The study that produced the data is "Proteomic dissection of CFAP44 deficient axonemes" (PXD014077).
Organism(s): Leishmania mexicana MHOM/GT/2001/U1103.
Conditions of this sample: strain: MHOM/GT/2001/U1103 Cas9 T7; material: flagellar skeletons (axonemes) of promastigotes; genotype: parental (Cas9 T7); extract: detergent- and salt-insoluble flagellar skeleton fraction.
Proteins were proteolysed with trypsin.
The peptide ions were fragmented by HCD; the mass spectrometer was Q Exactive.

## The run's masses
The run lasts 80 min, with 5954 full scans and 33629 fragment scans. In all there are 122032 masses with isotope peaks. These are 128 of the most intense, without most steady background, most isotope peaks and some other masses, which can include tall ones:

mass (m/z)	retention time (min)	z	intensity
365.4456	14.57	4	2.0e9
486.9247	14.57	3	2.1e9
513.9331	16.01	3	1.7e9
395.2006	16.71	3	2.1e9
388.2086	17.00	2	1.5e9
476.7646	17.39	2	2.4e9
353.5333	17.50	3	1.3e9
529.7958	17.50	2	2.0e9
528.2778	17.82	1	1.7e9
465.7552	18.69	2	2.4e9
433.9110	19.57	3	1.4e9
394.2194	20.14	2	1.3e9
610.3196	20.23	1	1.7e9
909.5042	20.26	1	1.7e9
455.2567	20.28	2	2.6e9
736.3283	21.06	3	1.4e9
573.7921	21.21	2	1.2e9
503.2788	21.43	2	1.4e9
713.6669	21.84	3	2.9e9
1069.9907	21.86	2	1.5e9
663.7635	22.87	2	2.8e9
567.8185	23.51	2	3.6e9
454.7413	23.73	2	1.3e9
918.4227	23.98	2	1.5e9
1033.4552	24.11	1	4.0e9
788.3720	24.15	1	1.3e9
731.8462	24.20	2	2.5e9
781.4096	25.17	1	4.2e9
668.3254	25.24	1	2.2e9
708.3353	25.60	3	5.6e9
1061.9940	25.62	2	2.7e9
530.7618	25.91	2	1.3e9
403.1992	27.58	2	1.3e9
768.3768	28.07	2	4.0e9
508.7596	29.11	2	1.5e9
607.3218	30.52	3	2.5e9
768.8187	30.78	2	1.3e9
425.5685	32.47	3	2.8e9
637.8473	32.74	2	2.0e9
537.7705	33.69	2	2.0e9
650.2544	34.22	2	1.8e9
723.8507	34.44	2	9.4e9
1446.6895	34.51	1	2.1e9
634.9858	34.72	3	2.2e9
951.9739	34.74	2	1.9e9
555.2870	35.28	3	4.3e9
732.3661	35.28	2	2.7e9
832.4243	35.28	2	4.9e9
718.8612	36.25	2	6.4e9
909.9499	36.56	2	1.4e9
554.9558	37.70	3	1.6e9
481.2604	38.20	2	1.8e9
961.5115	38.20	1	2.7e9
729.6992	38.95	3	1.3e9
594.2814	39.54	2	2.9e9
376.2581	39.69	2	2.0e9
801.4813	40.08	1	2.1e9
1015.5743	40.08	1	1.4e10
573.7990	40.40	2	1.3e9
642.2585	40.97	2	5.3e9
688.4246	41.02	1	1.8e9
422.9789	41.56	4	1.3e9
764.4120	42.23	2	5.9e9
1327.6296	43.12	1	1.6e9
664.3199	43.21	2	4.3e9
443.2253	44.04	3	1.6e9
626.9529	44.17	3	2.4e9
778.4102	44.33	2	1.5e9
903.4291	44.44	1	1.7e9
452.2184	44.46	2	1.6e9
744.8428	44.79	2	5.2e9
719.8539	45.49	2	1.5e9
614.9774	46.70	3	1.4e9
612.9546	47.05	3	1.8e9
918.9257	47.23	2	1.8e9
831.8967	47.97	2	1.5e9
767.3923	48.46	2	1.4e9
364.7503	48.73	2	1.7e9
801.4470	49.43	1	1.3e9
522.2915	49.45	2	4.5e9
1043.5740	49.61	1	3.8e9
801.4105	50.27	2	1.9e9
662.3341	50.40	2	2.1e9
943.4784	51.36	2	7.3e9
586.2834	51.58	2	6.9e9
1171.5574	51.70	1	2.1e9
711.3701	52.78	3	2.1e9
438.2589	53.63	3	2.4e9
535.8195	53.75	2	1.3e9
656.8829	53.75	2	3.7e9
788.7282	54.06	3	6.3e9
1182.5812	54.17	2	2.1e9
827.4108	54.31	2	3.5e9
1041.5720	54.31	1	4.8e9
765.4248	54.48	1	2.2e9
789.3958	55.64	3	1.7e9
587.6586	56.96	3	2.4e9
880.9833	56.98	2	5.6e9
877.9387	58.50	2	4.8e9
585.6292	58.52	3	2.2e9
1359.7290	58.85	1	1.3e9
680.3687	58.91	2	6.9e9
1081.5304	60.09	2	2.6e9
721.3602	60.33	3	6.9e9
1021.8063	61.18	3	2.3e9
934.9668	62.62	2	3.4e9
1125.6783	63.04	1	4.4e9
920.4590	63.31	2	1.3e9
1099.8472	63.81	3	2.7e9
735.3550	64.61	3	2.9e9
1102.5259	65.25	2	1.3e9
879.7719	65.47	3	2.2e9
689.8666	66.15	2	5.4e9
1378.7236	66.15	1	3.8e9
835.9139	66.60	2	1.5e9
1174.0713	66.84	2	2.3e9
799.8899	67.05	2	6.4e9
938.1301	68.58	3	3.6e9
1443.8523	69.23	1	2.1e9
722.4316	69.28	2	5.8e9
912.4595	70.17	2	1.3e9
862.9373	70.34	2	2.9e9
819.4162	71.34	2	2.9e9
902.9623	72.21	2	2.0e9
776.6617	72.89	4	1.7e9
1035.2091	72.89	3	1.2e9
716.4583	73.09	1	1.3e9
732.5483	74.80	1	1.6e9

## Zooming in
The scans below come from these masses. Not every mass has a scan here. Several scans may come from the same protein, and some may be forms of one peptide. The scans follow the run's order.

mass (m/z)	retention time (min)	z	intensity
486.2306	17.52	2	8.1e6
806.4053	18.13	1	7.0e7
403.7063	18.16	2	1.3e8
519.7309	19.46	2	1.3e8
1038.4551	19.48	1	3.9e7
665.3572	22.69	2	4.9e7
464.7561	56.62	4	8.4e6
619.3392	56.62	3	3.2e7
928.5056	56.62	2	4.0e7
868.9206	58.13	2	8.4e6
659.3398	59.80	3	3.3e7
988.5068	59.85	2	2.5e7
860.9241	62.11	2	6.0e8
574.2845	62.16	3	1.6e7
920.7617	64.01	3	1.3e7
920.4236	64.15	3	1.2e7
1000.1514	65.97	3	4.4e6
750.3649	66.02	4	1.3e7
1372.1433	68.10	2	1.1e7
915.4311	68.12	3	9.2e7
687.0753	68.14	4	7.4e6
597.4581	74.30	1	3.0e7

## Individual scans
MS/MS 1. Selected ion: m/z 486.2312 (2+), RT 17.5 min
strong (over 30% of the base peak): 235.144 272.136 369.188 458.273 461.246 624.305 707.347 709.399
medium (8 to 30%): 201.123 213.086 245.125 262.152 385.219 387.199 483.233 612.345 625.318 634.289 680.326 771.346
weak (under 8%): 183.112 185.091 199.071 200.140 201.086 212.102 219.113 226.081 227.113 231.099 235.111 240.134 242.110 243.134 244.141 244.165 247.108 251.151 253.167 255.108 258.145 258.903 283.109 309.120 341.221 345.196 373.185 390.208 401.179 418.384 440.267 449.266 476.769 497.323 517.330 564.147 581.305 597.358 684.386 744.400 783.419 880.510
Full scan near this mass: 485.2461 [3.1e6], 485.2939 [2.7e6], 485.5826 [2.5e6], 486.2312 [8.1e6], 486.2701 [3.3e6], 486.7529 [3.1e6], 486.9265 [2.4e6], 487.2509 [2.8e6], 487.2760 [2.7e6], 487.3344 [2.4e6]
Annotation:
262.152 y2 +SR
390.208 y3 +Q
461.246 y4 +A
624.305 y5 +Y
771.346 y6 +M(+15.99)
201.123 b2 +TV
244.141 y2-H2O
245.125 y2-NH3
373.185 y3-NH3
707.347 y6-CH4SO
183.112 b2-H2O
Assignment: TVM(+15.99)YAQSR (confidence 90%)

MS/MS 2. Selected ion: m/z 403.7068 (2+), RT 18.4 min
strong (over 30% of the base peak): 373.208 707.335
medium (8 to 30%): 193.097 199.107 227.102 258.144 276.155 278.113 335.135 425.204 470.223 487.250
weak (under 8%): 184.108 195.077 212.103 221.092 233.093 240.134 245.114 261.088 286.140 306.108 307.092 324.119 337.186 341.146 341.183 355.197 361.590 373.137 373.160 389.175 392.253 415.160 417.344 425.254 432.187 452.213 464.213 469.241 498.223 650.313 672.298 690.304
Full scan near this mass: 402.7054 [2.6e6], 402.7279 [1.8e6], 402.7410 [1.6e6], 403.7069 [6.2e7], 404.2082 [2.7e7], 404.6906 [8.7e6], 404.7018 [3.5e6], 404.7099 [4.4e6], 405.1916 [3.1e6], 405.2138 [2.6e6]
Annotation:
276.155 y2 +EK
373.208 y3 +P
487.250 y4 +N
650.313 y5 +Y
707.335 y6 +G
258.144 y2-H2O
355.197 y3-H2O
469.241 y4-H2O
470.223 y4-NH3
690.304 y6-NH3
184.108 int. NP-CO
193.097 int. GY-CO
199.107 int. PE-CO
212.103 int. NP
221.092 int. GY
227.102 int. PE
278.113 int. YN
335.135 int. GYN
341.146 int. NPE
432.187 int. GYNP
Assignment: VGYNPEK (confidence 99%)

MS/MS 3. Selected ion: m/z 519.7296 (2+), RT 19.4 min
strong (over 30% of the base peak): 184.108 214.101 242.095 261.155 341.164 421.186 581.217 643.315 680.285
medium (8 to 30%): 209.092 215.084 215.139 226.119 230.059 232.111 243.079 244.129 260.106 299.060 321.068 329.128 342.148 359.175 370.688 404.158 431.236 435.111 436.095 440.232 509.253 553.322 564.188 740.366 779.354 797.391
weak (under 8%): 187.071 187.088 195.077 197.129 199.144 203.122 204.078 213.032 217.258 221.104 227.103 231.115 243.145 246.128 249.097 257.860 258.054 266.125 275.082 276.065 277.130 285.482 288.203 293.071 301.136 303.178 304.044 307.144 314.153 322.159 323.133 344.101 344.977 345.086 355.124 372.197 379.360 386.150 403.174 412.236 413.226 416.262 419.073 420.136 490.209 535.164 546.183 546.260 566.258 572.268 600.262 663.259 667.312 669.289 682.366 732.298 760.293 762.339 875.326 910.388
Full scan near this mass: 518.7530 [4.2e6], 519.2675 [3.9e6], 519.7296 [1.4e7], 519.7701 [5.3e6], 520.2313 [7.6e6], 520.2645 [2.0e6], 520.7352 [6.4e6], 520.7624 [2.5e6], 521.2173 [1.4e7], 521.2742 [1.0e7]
Annotation:
261.155 y2 +NK
421.186 y3 +C(+57.02)
581.217 y4 +C(+57.02)
680.285 y5 +V
779.354 y6 +V
910.388 y7 +M
260.106 b2 +QM
359.175 b3 +V
243.145 y2-H2O
244.129 y2-NH3
403.174 y3-H2O
404.158 y3-NH3
564.188 y4-NH3
663.259 y5-NH3
242.095 b2-H2O
243.079 b2-NH3
341.164 b3-H2O
342.148 b3-NH3
440.232 b4-H2O
600.262 b5-H2O
760.293 b6-H2O
875.326 b7-NH3
232.111 a2
199.144 int. VV
203.122 int. MV-CO
231.115 int. MV
275.082 int. C(+57.02)N
321.068 int. C(+57.02)C(+57.02)
420.136 int. VC(+57.02)C(+57.02)
435.111 int. C(+57.02)C(+57.02)N
Assignment: QMVVC(+57.02)C(+57.02)NK (confidence 99%)

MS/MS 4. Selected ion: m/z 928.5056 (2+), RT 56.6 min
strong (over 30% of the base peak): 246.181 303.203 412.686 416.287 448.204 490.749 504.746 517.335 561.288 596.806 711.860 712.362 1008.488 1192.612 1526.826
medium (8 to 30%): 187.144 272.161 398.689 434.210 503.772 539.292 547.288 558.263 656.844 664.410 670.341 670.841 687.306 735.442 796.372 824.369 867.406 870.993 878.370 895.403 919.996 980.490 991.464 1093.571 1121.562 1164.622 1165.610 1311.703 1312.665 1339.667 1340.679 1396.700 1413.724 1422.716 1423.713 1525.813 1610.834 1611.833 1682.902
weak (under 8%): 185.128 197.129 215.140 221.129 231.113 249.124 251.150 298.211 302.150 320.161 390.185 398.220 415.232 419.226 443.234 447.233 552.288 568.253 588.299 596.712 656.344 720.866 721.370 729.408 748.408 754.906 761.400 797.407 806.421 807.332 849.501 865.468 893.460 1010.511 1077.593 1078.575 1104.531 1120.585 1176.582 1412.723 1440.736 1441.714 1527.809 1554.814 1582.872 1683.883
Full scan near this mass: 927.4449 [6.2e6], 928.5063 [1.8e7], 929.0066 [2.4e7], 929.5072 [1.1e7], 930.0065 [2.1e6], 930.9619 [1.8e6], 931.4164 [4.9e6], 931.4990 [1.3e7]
Annotation:
246.181 y2 +VK
303.203 y3 +G
416.287 y4 +L
517.335 y5 +T
735.442 y7 +AF
870.993 y16 2+
558.263 b5
687.306 b6 +E
824.369 b7 +H
895.403 b8 +A
448.204 b8 2+
1008.488 b9 +L
504.746 b9 2+
1121.562 b10 +L
561.288 b10 2+
1192.612 b11 +A
596.806 b11 2+
1339.667 b12 +F
670.341 b12 2+
1440.736 b13 +T
720.866 b13 2+
1610.834 b15 +LG
807.332 b7-NH3
878.370 b8-NH3
991.464 b9-NH3
552.288 b10-H2O 2+
588.299 b11-NH3 2+
1422.716 b13-H2O
711.860 b13-H2O 2+
797.407 b15-NH3 2+
796.372 a7
867.406 a8
980.490 a9
1093.571 a10
1412.723 a13
919.996 precursor-NH3 2+
185.128 int. AL
187.144 int. TL-CO
197.129 int. TL-H2O
215.140 int. TL
221.129 int. FT-CO
231.113 int. FT-H2O
249.124 int. FT
272.161 int. TLG
298.211 int. ALL
302.150 int. AFT-H2O
320.161 int. AFT
419.226 int. FTLG
443.234 int. GQTR
670.841 b12 2+ isotope
712.362 b13-H2O 2+ isotope
721.370 b13 2+ isotope
1340.679 b12 isotope
1423.713 b13-H2O isotope
1611.833 b15 isotope
Assignment: DGQTREHALLAFTLGVK (confidence 99%)

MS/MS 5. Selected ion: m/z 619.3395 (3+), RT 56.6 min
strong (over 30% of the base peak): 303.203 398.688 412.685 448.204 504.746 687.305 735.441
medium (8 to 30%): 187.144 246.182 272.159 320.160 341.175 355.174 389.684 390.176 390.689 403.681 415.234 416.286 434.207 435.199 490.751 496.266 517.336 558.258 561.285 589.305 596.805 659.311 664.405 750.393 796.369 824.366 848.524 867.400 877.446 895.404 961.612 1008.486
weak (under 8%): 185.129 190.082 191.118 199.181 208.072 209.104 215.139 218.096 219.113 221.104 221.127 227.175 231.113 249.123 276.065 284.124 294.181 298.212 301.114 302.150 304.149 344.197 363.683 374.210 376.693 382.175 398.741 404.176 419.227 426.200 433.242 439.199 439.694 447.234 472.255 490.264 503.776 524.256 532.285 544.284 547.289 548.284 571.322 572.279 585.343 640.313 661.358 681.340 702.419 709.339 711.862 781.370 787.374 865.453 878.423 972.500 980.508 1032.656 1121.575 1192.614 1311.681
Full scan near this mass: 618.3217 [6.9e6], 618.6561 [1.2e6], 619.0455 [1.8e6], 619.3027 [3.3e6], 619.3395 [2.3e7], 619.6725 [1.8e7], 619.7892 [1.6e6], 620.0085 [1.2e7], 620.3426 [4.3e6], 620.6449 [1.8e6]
The same neutral mass as scan 4, at another charge and at about the same time. The peaks in common include scan 4's b10 2+, b11, b11 2+, y2, y3, y4, y5 and y7.
Annotation:
246.182 y2 +VK
303.203 y3 +G
416.286 y4 +L
517.336 y5 +T
664.405 y6 +F
735.441 y7 +A
848.524 y8 +L
961.612 y9 +L
1032.656 y10 +A
301.114 b3 +DGQ
558.258 b5 +TR
687.305 b6 +E
824.366 b7 +H
412.685 b7 2+
895.404 b8 +A
448.204 b8 2+
1008.486 b9 +L
504.746 b9 2+
1121.575 b10 +L
561.285 b10 2+
1192.614 b11 +A
596.805 b11 2+
403.681 b7-H2O 2+
404.176 b7-NH3 2+
439.199 b8-H2O 2+
439.694 b8-NH3 2+
711.862 b13-H2O 2+
659.311 a6
796.369 a7
185.129 int. AL
187.144 int. TL-CO
191.118 int. AF-CO
199.181 int. LL-CO
209.104 int. HA
215.139 int. TL
219.113 int. AF
221.127 int. FT-CO
227.175 int. LL
231.113 int. FT-H2O
249.123 int. FT
272.159 int. TLG
298.212 int. ALL
302.150 int. AFT-H2O
320.160 int. AFT
419.227 int. FTLG
433.242 int. LAFT
524.256 int. TREH
Assignment: DGQTREHALLAFTLGVK (confidence 99%)

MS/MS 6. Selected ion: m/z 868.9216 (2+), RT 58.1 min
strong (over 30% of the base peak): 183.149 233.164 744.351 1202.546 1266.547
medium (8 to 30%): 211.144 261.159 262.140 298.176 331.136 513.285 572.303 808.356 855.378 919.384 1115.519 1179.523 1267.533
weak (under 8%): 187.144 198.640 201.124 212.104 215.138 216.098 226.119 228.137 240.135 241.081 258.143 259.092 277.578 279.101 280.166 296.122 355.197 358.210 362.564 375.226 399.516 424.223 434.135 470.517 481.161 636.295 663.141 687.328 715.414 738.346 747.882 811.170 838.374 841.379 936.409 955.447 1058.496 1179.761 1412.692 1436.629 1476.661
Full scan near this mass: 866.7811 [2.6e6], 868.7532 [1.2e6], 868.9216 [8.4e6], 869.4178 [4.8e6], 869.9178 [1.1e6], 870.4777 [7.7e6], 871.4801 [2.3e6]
Annotation:
262.140 y2 +DK
375.226 y3 +I
636.295 y5 +NM(+15.99)
808.356 y7 +GD
936.409 y8 +Q
1179.523 y10 +GW
1266.547 y11 +S
1476.661 y13 +PI
261.159 b2 +FI
358.210 b3 +P
572.303 y5-CH4SO
687.328 y6-CH4SO
744.351 y7-CH4SO
919.384 y8-NH3
1058.496 y9-CH4SO
1115.519 y10-CH4SO
1202.546 y11-CH4SO
233.164 a2
240.135 int. ISG-H2O
258.143 int. ISG
280.166 int. PIS-H2O
298.176 int. PIS
355.197 int. PISG
434.135 int. GDNM(+15.99)
Assignment: FIPISGWQGDNM(+15.99)IDK (confidence 99%)

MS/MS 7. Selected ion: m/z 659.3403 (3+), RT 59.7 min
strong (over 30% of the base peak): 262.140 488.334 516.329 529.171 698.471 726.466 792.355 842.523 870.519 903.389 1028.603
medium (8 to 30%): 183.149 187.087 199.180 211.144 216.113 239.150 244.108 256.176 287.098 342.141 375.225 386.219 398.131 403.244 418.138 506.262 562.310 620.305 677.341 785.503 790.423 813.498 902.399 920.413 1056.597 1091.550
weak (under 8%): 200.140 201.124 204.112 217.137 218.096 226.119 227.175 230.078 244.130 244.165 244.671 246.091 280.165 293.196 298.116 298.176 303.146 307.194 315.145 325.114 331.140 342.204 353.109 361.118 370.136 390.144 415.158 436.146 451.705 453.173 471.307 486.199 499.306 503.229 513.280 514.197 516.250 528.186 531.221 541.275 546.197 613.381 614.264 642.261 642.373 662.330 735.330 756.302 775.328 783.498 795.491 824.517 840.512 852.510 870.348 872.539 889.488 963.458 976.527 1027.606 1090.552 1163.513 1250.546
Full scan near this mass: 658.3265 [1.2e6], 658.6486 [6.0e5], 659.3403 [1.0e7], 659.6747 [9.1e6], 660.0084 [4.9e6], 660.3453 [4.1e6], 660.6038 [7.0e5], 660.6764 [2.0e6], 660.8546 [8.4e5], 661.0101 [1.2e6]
Annotation:
262.140 y2 +DK
375.225 y3 +I
506.262 y4 +M
620.305 y5 +N
735.330 y6 +D
792.355 y7 +G
920.413 y8 +Q
1163.513 y10 +GW
1250.546 y11 +S
256.176 b2 +VR
403.244 b3 +F
516.329 b4 +I
613.381 b5 +P
307.194 b5 2+
726.466 b6 +I
813.498 b7 +S
870.519 b8 +G
1056.597 b9 +W
244.130 y2-H2O
775.328 y7-NH3
902.399 y8-H2O
903.389 y8-NH3
451.705 y8-H2O 2+
239.150 b2-NH3
386.219 b3-NH3
499.306 b4-NH3
795.491 b7-H2O
852.510 b8-H2O
488.334 a4
698.471 a6
785.503 a7
842.523 a8
1028.603 a9
183.149 int. IP-CO
201.124 int. IS
211.144 int. IP
216.113 int. GW-CO
218.096 int. NM-CO
230.078 int. DN
244.108 int. GW
246.091 int. NM
280.165 int. PIS-H2O
287.098 int. GDN
298.176 int. PIS
315.145 int. WQ
331.140 int. SGW
361.118 int. DNM
415.158 int. QGDN
418.138 int. GDNM
541.275 int. PISGW
Assignment: VRFIPISGWQGDNMIDK (confidence 99%)

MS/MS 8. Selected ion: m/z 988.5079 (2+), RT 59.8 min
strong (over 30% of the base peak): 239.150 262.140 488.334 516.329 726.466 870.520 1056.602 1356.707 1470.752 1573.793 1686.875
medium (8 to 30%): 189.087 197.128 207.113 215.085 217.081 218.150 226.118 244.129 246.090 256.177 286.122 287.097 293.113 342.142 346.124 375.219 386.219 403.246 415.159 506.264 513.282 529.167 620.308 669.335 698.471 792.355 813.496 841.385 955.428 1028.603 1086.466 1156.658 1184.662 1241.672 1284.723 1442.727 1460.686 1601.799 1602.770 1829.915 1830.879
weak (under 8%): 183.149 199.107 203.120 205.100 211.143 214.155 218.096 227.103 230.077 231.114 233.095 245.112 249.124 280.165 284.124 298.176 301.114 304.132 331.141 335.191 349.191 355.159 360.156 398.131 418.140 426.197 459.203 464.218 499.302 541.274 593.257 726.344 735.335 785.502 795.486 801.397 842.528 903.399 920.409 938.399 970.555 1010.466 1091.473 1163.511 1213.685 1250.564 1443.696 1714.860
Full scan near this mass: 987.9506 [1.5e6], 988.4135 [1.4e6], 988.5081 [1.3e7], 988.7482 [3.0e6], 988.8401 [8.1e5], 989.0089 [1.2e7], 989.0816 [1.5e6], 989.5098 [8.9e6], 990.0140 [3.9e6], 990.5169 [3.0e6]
Same neutral mass as scan 7, at another charge and at about the same time. Recurring here: that scan's y2, y3, y4, y5, y6, y7, y8 and y10.
Annotation:
262.140 y2 +DK
375.219 y3 +I
506.264 y4 +M
620.308 y5 +N
735.335 y6 +D
792.355 y7 +G
920.409 y8 +Q
1163.511 y10 +GW
1460.686 y13 +PIS
256.177 b2 +VR
403.246 b3 +F
516.329 b4 +I
726.466 b6 +PI
813.496 b7 +S
870.520 b8 +G
1056.602 b9 +W
1184.662 b10 +Q
1241.672 b11 +G
1356.707 b12 +D
1470.752 b13 +N
1601.799 b14 +M
801.397 b14 2+
1714.860 b15 +I
1829.915 b16 +D
244.129 y2-H2O
245.112 y2-NH3
903.399 y8-NH3
239.150 b2-NH3
386.219 b3-NH3
499.302 b4-NH3
795.486 b7-H2O
488.334 a4
698.471 a6
785.502 a7
842.528 a8
1028.603 a9
1156.658 a10
1213.685 a11
1573.793 a14
1686.875 a15
183.149 int. IP-CO
211.143 int. IP
218.096 int. NM-CO
230.077 int. DN
246.090 int. NM
280.165 int. PIS-H2O
287.097 int. GDN
298.176 int. PIS
301.114 int. QGD
331.141 int. SGW
360.156 int. MID
415.159 int. QGDN
418.140 int. GDNM
459.203 int. SGWQ
541.274 int. PISGW
669.335 int. PISGWQ
Assignment: VRFIPISGWQGDNMIDK (confidence 99%)

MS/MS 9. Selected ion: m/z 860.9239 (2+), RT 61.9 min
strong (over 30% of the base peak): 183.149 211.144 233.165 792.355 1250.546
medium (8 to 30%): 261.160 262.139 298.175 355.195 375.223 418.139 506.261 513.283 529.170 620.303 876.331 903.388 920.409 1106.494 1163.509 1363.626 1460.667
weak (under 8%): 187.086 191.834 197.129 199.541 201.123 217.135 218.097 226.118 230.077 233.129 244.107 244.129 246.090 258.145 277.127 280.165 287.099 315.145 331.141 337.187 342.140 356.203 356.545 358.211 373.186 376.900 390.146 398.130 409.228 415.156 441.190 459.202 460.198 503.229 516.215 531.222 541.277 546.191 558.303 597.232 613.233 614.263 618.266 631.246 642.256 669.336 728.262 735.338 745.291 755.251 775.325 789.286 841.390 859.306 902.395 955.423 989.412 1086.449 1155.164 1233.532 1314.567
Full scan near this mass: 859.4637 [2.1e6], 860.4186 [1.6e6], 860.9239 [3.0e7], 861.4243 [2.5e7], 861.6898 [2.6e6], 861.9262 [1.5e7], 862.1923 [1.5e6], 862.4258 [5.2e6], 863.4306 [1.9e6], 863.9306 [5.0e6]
Relative to scan 6, this peptide measures about 16.00 Da lighter. Shared peaks include that scan's b2, b3, y2 and y3. Shifted by that mass: scan 6's y5 to 620.303, y7 to 792.355, y8 to 920.409, y10 to 1163.509, y11 to 1250.546.
Annotation:
262.139 y2 +DK
375.223 y3 +I
506.261 y4 +M
620.303 y5 +N
735.338 y6 +D
792.355 y7 +G
920.409 y8 +Q
1106.494 y9 +W
1163.509 y10 +G
1250.546 y11 +S
1363.626 y12 +I
1460.667 y13 +P
261.160 b2 +FI
358.211 b3 +P
244.129 y2-H2O
775.325 y7-NH3
902.395 y8-H2O
903.388 y8-NH3
1233.532 y11-NH3
233.165 a2
183.149 int. IP-CO
201.123 int. IS
211.144 int. IP
218.097 int. NM-CO
230.077 int. DN
244.107 int. GW
246.090 int. NM
258.145 int. ISG
280.165 int. PIS-H2O
287.099 int. GDN
298.175 int. PIS
315.145 int. WQ
331.141 int. SGW
355.195 int. PISG
415.156 int. QGDN
418.139 int. GDNM
541.277 int. PISGW
669.336 int. PISGWQ
Assignment: FIPISGWQGDNMIDK (confidence 99%)

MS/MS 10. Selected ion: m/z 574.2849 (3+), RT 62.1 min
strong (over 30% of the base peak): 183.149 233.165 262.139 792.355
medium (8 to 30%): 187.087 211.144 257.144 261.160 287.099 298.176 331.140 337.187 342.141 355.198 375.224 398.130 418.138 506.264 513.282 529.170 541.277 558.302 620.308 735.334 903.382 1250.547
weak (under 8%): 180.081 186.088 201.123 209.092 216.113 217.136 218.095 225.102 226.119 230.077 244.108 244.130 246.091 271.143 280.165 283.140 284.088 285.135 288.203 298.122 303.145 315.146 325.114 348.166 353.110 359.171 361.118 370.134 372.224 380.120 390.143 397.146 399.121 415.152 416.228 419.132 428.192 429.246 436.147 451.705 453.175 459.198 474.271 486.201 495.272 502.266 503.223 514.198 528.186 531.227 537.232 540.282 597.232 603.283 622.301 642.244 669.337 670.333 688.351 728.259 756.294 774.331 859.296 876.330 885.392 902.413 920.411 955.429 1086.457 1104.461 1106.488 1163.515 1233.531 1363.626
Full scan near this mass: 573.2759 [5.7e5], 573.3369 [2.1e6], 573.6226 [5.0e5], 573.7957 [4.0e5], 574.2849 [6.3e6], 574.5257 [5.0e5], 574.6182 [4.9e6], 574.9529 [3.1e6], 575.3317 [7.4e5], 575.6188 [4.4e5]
The same neutral mass as scan 9, in a different charge state and at about the same time. Shared peaks include scan 9's y5, y6, y7, y8, y9, y10, y11 and y12.
Annotation:
262.139 y2 +DK
375.224 y3 +I
506.264 y4 +M
620.308 y5 +N
735.334 y6 +D
792.355 y7 +G
920.411 y8 +Q
1106.488 y9 +W
1163.515 y10 +G
1250.547 y11 +S
1363.626 y12 +I
261.160 b2 +FI
244.130 y2-H2O
603.283 y5-NH3
903.382 y8-NH3
451.705 y8-H2O 2+
1233.531 y11-NH3
233.165 a2
183.149 int. IP-CO
186.088 int. QG
201.123 int. IS
211.144 int. IP
216.113 int. GW-CO
218.095 int. NM-CO
230.077 int. DN
244.108 int. GW
246.091 int. NM
280.165 int. PIS-H2O
287.099 int. GDN
298.176 int. PIS
315.146 int. WQ
331.140 int. SGW
355.198 int. PISG
361.118 int. DNM
418.138 int. GDNM
459.198 int. SGWQ
541.277 int. PISGW
669.337 int. PISGWQ
Assignment: FIPISGWQGDNMIDK (confidence 99%)

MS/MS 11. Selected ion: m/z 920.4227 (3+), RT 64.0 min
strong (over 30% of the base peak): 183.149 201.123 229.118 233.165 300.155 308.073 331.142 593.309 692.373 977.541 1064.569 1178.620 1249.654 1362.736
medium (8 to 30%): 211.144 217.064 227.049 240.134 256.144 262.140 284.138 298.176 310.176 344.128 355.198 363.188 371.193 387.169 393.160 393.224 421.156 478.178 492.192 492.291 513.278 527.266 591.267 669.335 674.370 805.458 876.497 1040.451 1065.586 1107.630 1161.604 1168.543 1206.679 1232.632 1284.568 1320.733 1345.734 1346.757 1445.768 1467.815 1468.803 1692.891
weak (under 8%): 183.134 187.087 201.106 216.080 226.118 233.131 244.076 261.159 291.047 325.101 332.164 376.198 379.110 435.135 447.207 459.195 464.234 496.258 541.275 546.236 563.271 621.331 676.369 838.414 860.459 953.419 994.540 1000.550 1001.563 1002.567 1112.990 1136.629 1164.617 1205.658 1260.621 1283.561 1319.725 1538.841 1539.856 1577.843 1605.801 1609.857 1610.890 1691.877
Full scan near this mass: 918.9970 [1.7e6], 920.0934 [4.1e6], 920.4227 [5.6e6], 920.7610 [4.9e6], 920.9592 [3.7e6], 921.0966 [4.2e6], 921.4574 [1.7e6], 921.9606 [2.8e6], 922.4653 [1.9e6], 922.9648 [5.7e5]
Annotation:
310.176 y2 +YK
496.258 y3 +W
593.309 y4 +P
953.419 y7 +DNM
1040.451 y8 +S
1168.543 y9 +K
261.159 b2 +FI
233.165 a2
Assignment: FIPISGWQGDN(+0.98)M(+15.99)IDKSDNMPWYK (confidence 55%) / FIPISGWQ(+0.98)GDNM(+15.99)IDKSDNMPWYK (confidence 15%) / FIPISGWQGDNM(+15.99)IDKSDNMPWYK picked at isotope +1 (confidence 15%) / other (confidence 15%)
Deamidation and a 13C precursor both add about 1 Da.

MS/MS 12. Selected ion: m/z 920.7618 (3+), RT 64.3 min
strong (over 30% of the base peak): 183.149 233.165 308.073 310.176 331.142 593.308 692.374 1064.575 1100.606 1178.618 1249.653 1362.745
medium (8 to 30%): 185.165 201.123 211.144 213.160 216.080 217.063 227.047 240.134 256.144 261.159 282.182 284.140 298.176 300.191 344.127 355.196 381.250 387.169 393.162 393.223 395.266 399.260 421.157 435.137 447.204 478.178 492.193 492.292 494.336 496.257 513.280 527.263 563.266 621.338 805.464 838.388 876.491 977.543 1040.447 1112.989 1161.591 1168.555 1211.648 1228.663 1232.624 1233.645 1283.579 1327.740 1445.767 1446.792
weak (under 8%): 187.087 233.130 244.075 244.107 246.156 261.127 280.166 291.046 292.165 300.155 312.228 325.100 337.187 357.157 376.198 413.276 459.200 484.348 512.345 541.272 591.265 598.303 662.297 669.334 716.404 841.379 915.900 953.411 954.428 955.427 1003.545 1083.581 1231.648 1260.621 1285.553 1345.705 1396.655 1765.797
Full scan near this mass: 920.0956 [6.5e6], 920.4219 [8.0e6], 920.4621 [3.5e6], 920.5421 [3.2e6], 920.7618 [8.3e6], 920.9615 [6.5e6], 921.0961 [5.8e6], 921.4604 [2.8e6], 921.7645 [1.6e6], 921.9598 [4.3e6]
Annotation:
310.176 y2 +YK
496.257 y3 +W
593.308 y4 +P
838.388 y6 +NM
953.411 y7 +D
1040.447 y8 +S
1168.555 y9 +K
1283.579 y10 +D
1396.655 y11 +I
261.159 b2 +FI
292.165 y2-H2O
233.165 a2
Assignment: FIPISGWQGDNM(+15.99)IDKSDNMPWYK picked at isotope +2 (confidence 75%) / FIPISGWQGDN(+0.98)M(+15.99)IDKSDNMPWYK picked at isotope +1 (confidence 10%) / other (confidence 15%)
Deamidation and a 13C precursor both add about 1 Da.

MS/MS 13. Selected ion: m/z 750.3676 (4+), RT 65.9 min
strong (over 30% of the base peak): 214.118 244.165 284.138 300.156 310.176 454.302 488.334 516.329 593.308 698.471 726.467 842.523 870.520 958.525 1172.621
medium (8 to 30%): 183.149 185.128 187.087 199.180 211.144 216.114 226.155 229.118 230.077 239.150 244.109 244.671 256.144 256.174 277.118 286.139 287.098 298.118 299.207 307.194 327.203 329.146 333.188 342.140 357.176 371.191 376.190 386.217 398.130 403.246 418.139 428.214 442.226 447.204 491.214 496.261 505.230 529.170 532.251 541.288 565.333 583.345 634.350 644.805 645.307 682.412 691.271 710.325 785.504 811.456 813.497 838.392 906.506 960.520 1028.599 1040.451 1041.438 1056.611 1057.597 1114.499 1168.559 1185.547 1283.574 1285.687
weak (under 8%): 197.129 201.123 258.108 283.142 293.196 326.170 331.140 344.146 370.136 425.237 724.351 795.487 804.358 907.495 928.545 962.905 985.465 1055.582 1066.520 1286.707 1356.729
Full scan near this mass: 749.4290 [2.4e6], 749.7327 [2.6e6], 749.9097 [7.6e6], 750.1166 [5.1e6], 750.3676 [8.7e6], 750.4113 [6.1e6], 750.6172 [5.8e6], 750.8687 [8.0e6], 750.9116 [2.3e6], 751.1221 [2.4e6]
Annotation:
310.176 y2 +YK
496.261 y3 +W
593.308 y4 +P
724.351 y5 +M
838.392 y6 +N
1040.451 y8 +SD
1283.574 y10 +DK
256.174 b2 +VR
403.246 b3 +F
516.329 b4 +I
307.194 b5 2+ +P
726.467 b6 +I
813.497 b7 +S
870.520 b8 +G
962.905 y16-NH3 2+
239.150 b2-NH3
386.217 b3-NH3
795.487 b7-H2O
488.334 a4
698.471 a6
785.504 a7
842.523 a8
287.098 int. GDN
331.140 int. SGW
418.139 int. GDNM
447.204 int. PWY
Assignment: VRFIPISGWQGDNMIDKSDNMPWYK picked at isotope +1 (confidence 95%)

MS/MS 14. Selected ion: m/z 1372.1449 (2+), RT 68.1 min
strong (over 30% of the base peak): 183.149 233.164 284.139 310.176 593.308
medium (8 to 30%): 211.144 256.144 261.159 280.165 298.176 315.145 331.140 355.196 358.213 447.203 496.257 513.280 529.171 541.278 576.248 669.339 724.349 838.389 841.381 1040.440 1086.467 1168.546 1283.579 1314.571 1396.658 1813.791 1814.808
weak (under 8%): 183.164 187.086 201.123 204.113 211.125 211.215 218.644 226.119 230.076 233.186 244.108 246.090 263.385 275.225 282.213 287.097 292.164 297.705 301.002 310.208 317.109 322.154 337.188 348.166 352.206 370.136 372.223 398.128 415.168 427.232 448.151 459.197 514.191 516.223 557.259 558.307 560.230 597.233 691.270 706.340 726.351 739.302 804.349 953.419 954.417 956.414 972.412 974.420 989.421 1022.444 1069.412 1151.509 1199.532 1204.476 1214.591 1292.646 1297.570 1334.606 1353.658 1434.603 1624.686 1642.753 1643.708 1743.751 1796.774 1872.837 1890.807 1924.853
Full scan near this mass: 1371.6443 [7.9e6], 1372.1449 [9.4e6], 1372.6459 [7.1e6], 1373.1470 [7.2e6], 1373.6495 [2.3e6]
Annotation:
310.176 y2 +YK
496.257 y3 +W
593.308 y4 +P
724.349 y5 +M
838.389 y6 +N
953.419 y7 +D
1168.546 y9 +KS
1283.579 y10 +D
1396.658 y11 +I
1813.791 y15
261.159 b2 +FI
358.213 b3 +P
292.164 y2-H2O
1022.444 y8-H2O
1151.509 y9-NH3
1796.774 y15-NH3
233.164 a2
280.165 int. PIS-H2O
287.097 int. GDN
298.176 int. PIS
317.109 int. SDN
331.140 int. SGW
355.196 int. PISG
447.203 int. PWY
448.151 int. SDNM
459.197 int. SGWQ
541.278 int. PISGW
669.339 int. PISGWQ
954.417 y7 isotope
1814.808 y15 isotope
Assignment: FIPISGWQGDNMIDKSDNMPWYK picked at isotope +1 (confidence 95%)

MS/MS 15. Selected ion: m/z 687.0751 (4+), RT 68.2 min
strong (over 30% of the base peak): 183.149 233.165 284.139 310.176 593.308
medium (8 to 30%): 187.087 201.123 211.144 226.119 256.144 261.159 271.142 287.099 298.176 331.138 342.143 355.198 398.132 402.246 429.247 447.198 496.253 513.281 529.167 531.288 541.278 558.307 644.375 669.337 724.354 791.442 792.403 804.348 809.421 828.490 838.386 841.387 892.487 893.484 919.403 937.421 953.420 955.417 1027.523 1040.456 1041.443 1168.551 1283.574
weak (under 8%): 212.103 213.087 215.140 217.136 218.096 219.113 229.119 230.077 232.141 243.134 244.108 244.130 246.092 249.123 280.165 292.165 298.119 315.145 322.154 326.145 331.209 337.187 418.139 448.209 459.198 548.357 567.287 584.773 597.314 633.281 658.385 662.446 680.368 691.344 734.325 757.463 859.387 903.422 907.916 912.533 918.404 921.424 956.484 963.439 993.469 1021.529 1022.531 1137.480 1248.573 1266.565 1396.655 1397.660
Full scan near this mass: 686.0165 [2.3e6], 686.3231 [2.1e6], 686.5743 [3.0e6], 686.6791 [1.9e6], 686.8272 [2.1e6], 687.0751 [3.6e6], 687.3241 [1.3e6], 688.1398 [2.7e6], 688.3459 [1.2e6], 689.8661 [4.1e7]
Annotation:
310.176 y2 +YK
496.253 y3 +W
593.308 y4 +P
724.354 y5 +M
838.386 y6 +N
953.420 y7 +D
1040.456 y8 +S
1168.551 y9 +K
584.773 y9 2+
1283.574 y10 +D
1396.655 y11 +I
261.159 b2 +FI
292.165 y2-H2O
1266.565 y10-NH3
633.281 y10-H2O 2+
233.165 a2
280.165 int. PIS-H2O
287.099 int. GDN
298.176 int. PIS
331.138 int. SGW
355.198 int. PISG
418.139 int. GDNM
459.198 int. SGWQ
541.278 int. PISGW
669.337 int. PISGWQ
1397.660 y11 isotope
Assignment: FIPISGWQGDNMIDKSDNMPWYK picked at isotope +3 (confidence 95%)

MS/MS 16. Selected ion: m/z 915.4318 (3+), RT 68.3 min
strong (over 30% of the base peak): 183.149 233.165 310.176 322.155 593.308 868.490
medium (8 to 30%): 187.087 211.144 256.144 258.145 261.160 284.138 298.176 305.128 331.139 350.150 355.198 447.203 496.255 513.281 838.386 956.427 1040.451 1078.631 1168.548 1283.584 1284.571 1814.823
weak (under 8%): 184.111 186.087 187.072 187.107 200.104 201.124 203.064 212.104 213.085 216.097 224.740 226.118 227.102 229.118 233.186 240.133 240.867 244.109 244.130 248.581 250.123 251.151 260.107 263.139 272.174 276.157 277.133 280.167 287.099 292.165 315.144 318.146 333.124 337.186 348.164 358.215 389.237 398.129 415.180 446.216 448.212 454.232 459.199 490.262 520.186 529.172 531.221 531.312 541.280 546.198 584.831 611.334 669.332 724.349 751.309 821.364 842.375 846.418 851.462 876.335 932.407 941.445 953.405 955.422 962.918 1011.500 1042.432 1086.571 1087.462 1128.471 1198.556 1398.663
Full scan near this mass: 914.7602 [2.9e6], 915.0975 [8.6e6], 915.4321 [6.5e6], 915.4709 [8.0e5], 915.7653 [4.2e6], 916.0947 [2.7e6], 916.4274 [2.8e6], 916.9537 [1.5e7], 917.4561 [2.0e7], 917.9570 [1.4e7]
Annotation:
310.176 y2 +YK
496.255 y3 +W
593.308 y4 +P
724.349 y5 +M
838.386 y6 +N
1040.451 y8 +SD
1168.548 y9 +K
1283.584 y10 +D
821.364 y13 2+ +NMI
261.160 b2 +FI
358.215 b3 +P
292.165 y2-H2O
962.918 y16-NH3 2+
1198.556 b11-NH3
233.165 a2
240.133 int. ISG-H2O
258.145 int. ISG
280.167 int. PIS-H2O
287.099 int. GDN
298.176 int. PIS
331.139 int. SGW
355.198 int. PISG
415.180 int. MPW
447.203 int. PWY
459.199 int. SGWQ
541.280 int. PISGW
669.332 int. PISGWQ
Assignment: FIPISGWQGDNMIDKSDNMPWYK picked at isotope +2 (confidence 90%) / FIPISGWQGDN(+0.98)MIDKSDNMPWYK picked at isotope +1 (confidence 5%)
Deamidation and a 13C precursor both add about 1 Da.

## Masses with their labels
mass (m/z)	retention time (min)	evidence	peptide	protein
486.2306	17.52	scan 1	TVM(+15.99)YAQSR	Elongation factor 1-alpha (E9ARD0)
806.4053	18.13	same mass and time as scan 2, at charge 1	VGYNPEK	Elongation factor 1-alpha (E9ARD0)
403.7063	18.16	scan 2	VGYNPEK	Elongation factor 1-alpha (E9ARD0)
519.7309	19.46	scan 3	QMVVC(+57.02)C(+57.02)NK	Elongation factor 1-alpha (E9ARD0)
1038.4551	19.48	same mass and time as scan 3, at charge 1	QMVVC(+57.02)C(+57.02)NK	Elongation factor 1-alpha (E9ARD0)
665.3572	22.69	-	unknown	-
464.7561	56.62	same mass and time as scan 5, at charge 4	DGQTREHALLAFTLGVK	Elongation factor 1-alpha (E9ARD0)
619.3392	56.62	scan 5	DGQTREHALLAFTLGVK	Elongation factor 1-alpha (E9ARD0)
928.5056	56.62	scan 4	DGQTREHALLAFTLGVK	Elongation factor 1-alpha (E9ARD0)
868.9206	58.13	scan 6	FIPISGWQGDNM(+15.99)IDK	Elongation factor 1-alpha (E9ARD0)
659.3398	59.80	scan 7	VRFIPISGWQGDNMIDK	Elongation factor 1-alpha (E9ARD0)
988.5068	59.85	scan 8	VRFIPISGWQGDNMIDK	Elongation factor 1-alpha (E9ARD0)
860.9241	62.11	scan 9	FIPISGWQGDNMIDK	Elongation factor 1-alpha (E9ARD0)
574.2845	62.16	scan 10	FIPISGWQGDNMIDK	Elongation factor 1-alpha (E9ARD0)
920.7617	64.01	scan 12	FIPISGWQGDNM(+15.99)IDKSDNMPWYK picked at isotope +2 (uncertain)	Elongation factor 1-alpha (E9ARD0)
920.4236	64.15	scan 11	FIPISGWQGDN(+0.98)M(+15.99)IDKSDNMPWYK (uncertain)	Elongation factor 1-alpha (E9ARD0)
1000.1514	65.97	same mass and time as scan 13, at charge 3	VRFIPISGWQGDNMIDKSDNMPWYK picked at isotope +1	Elongation factor 1-alpha (E9ARD0)
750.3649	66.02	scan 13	VRFIPISGWQGDNMIDKSDNMPWYK picked at isotope +1	Elongation factor 1-alpha (E9ARD0)
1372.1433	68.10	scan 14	FIPISGWQGDNMIDKSDNMPWYK picked at isotope +1	Elongation factor 1-alpha (E9ARD0)
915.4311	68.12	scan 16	FIPISGWQGDNMIDKSDNMPWYK picked at isotope +2	Elongation factor 1-alpha (E9ARD0)
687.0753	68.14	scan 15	FIPISGWQGDNMIDKSDNMPWYK picked at isotope +3	Elongation factor 1-alpha (E9ARD0)
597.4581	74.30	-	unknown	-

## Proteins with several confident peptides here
- Scans 1, 2, 3, 4, 5, 6, 7, 8, 9, 10, 11, 12, 13, 14, 15 and 16: 8 peptides of Elongation factor 1-alpha (LMXM_17_0080, E9ARD0). These scans cover residues 130-154, 159-166 and 181-212 of its 449 residues.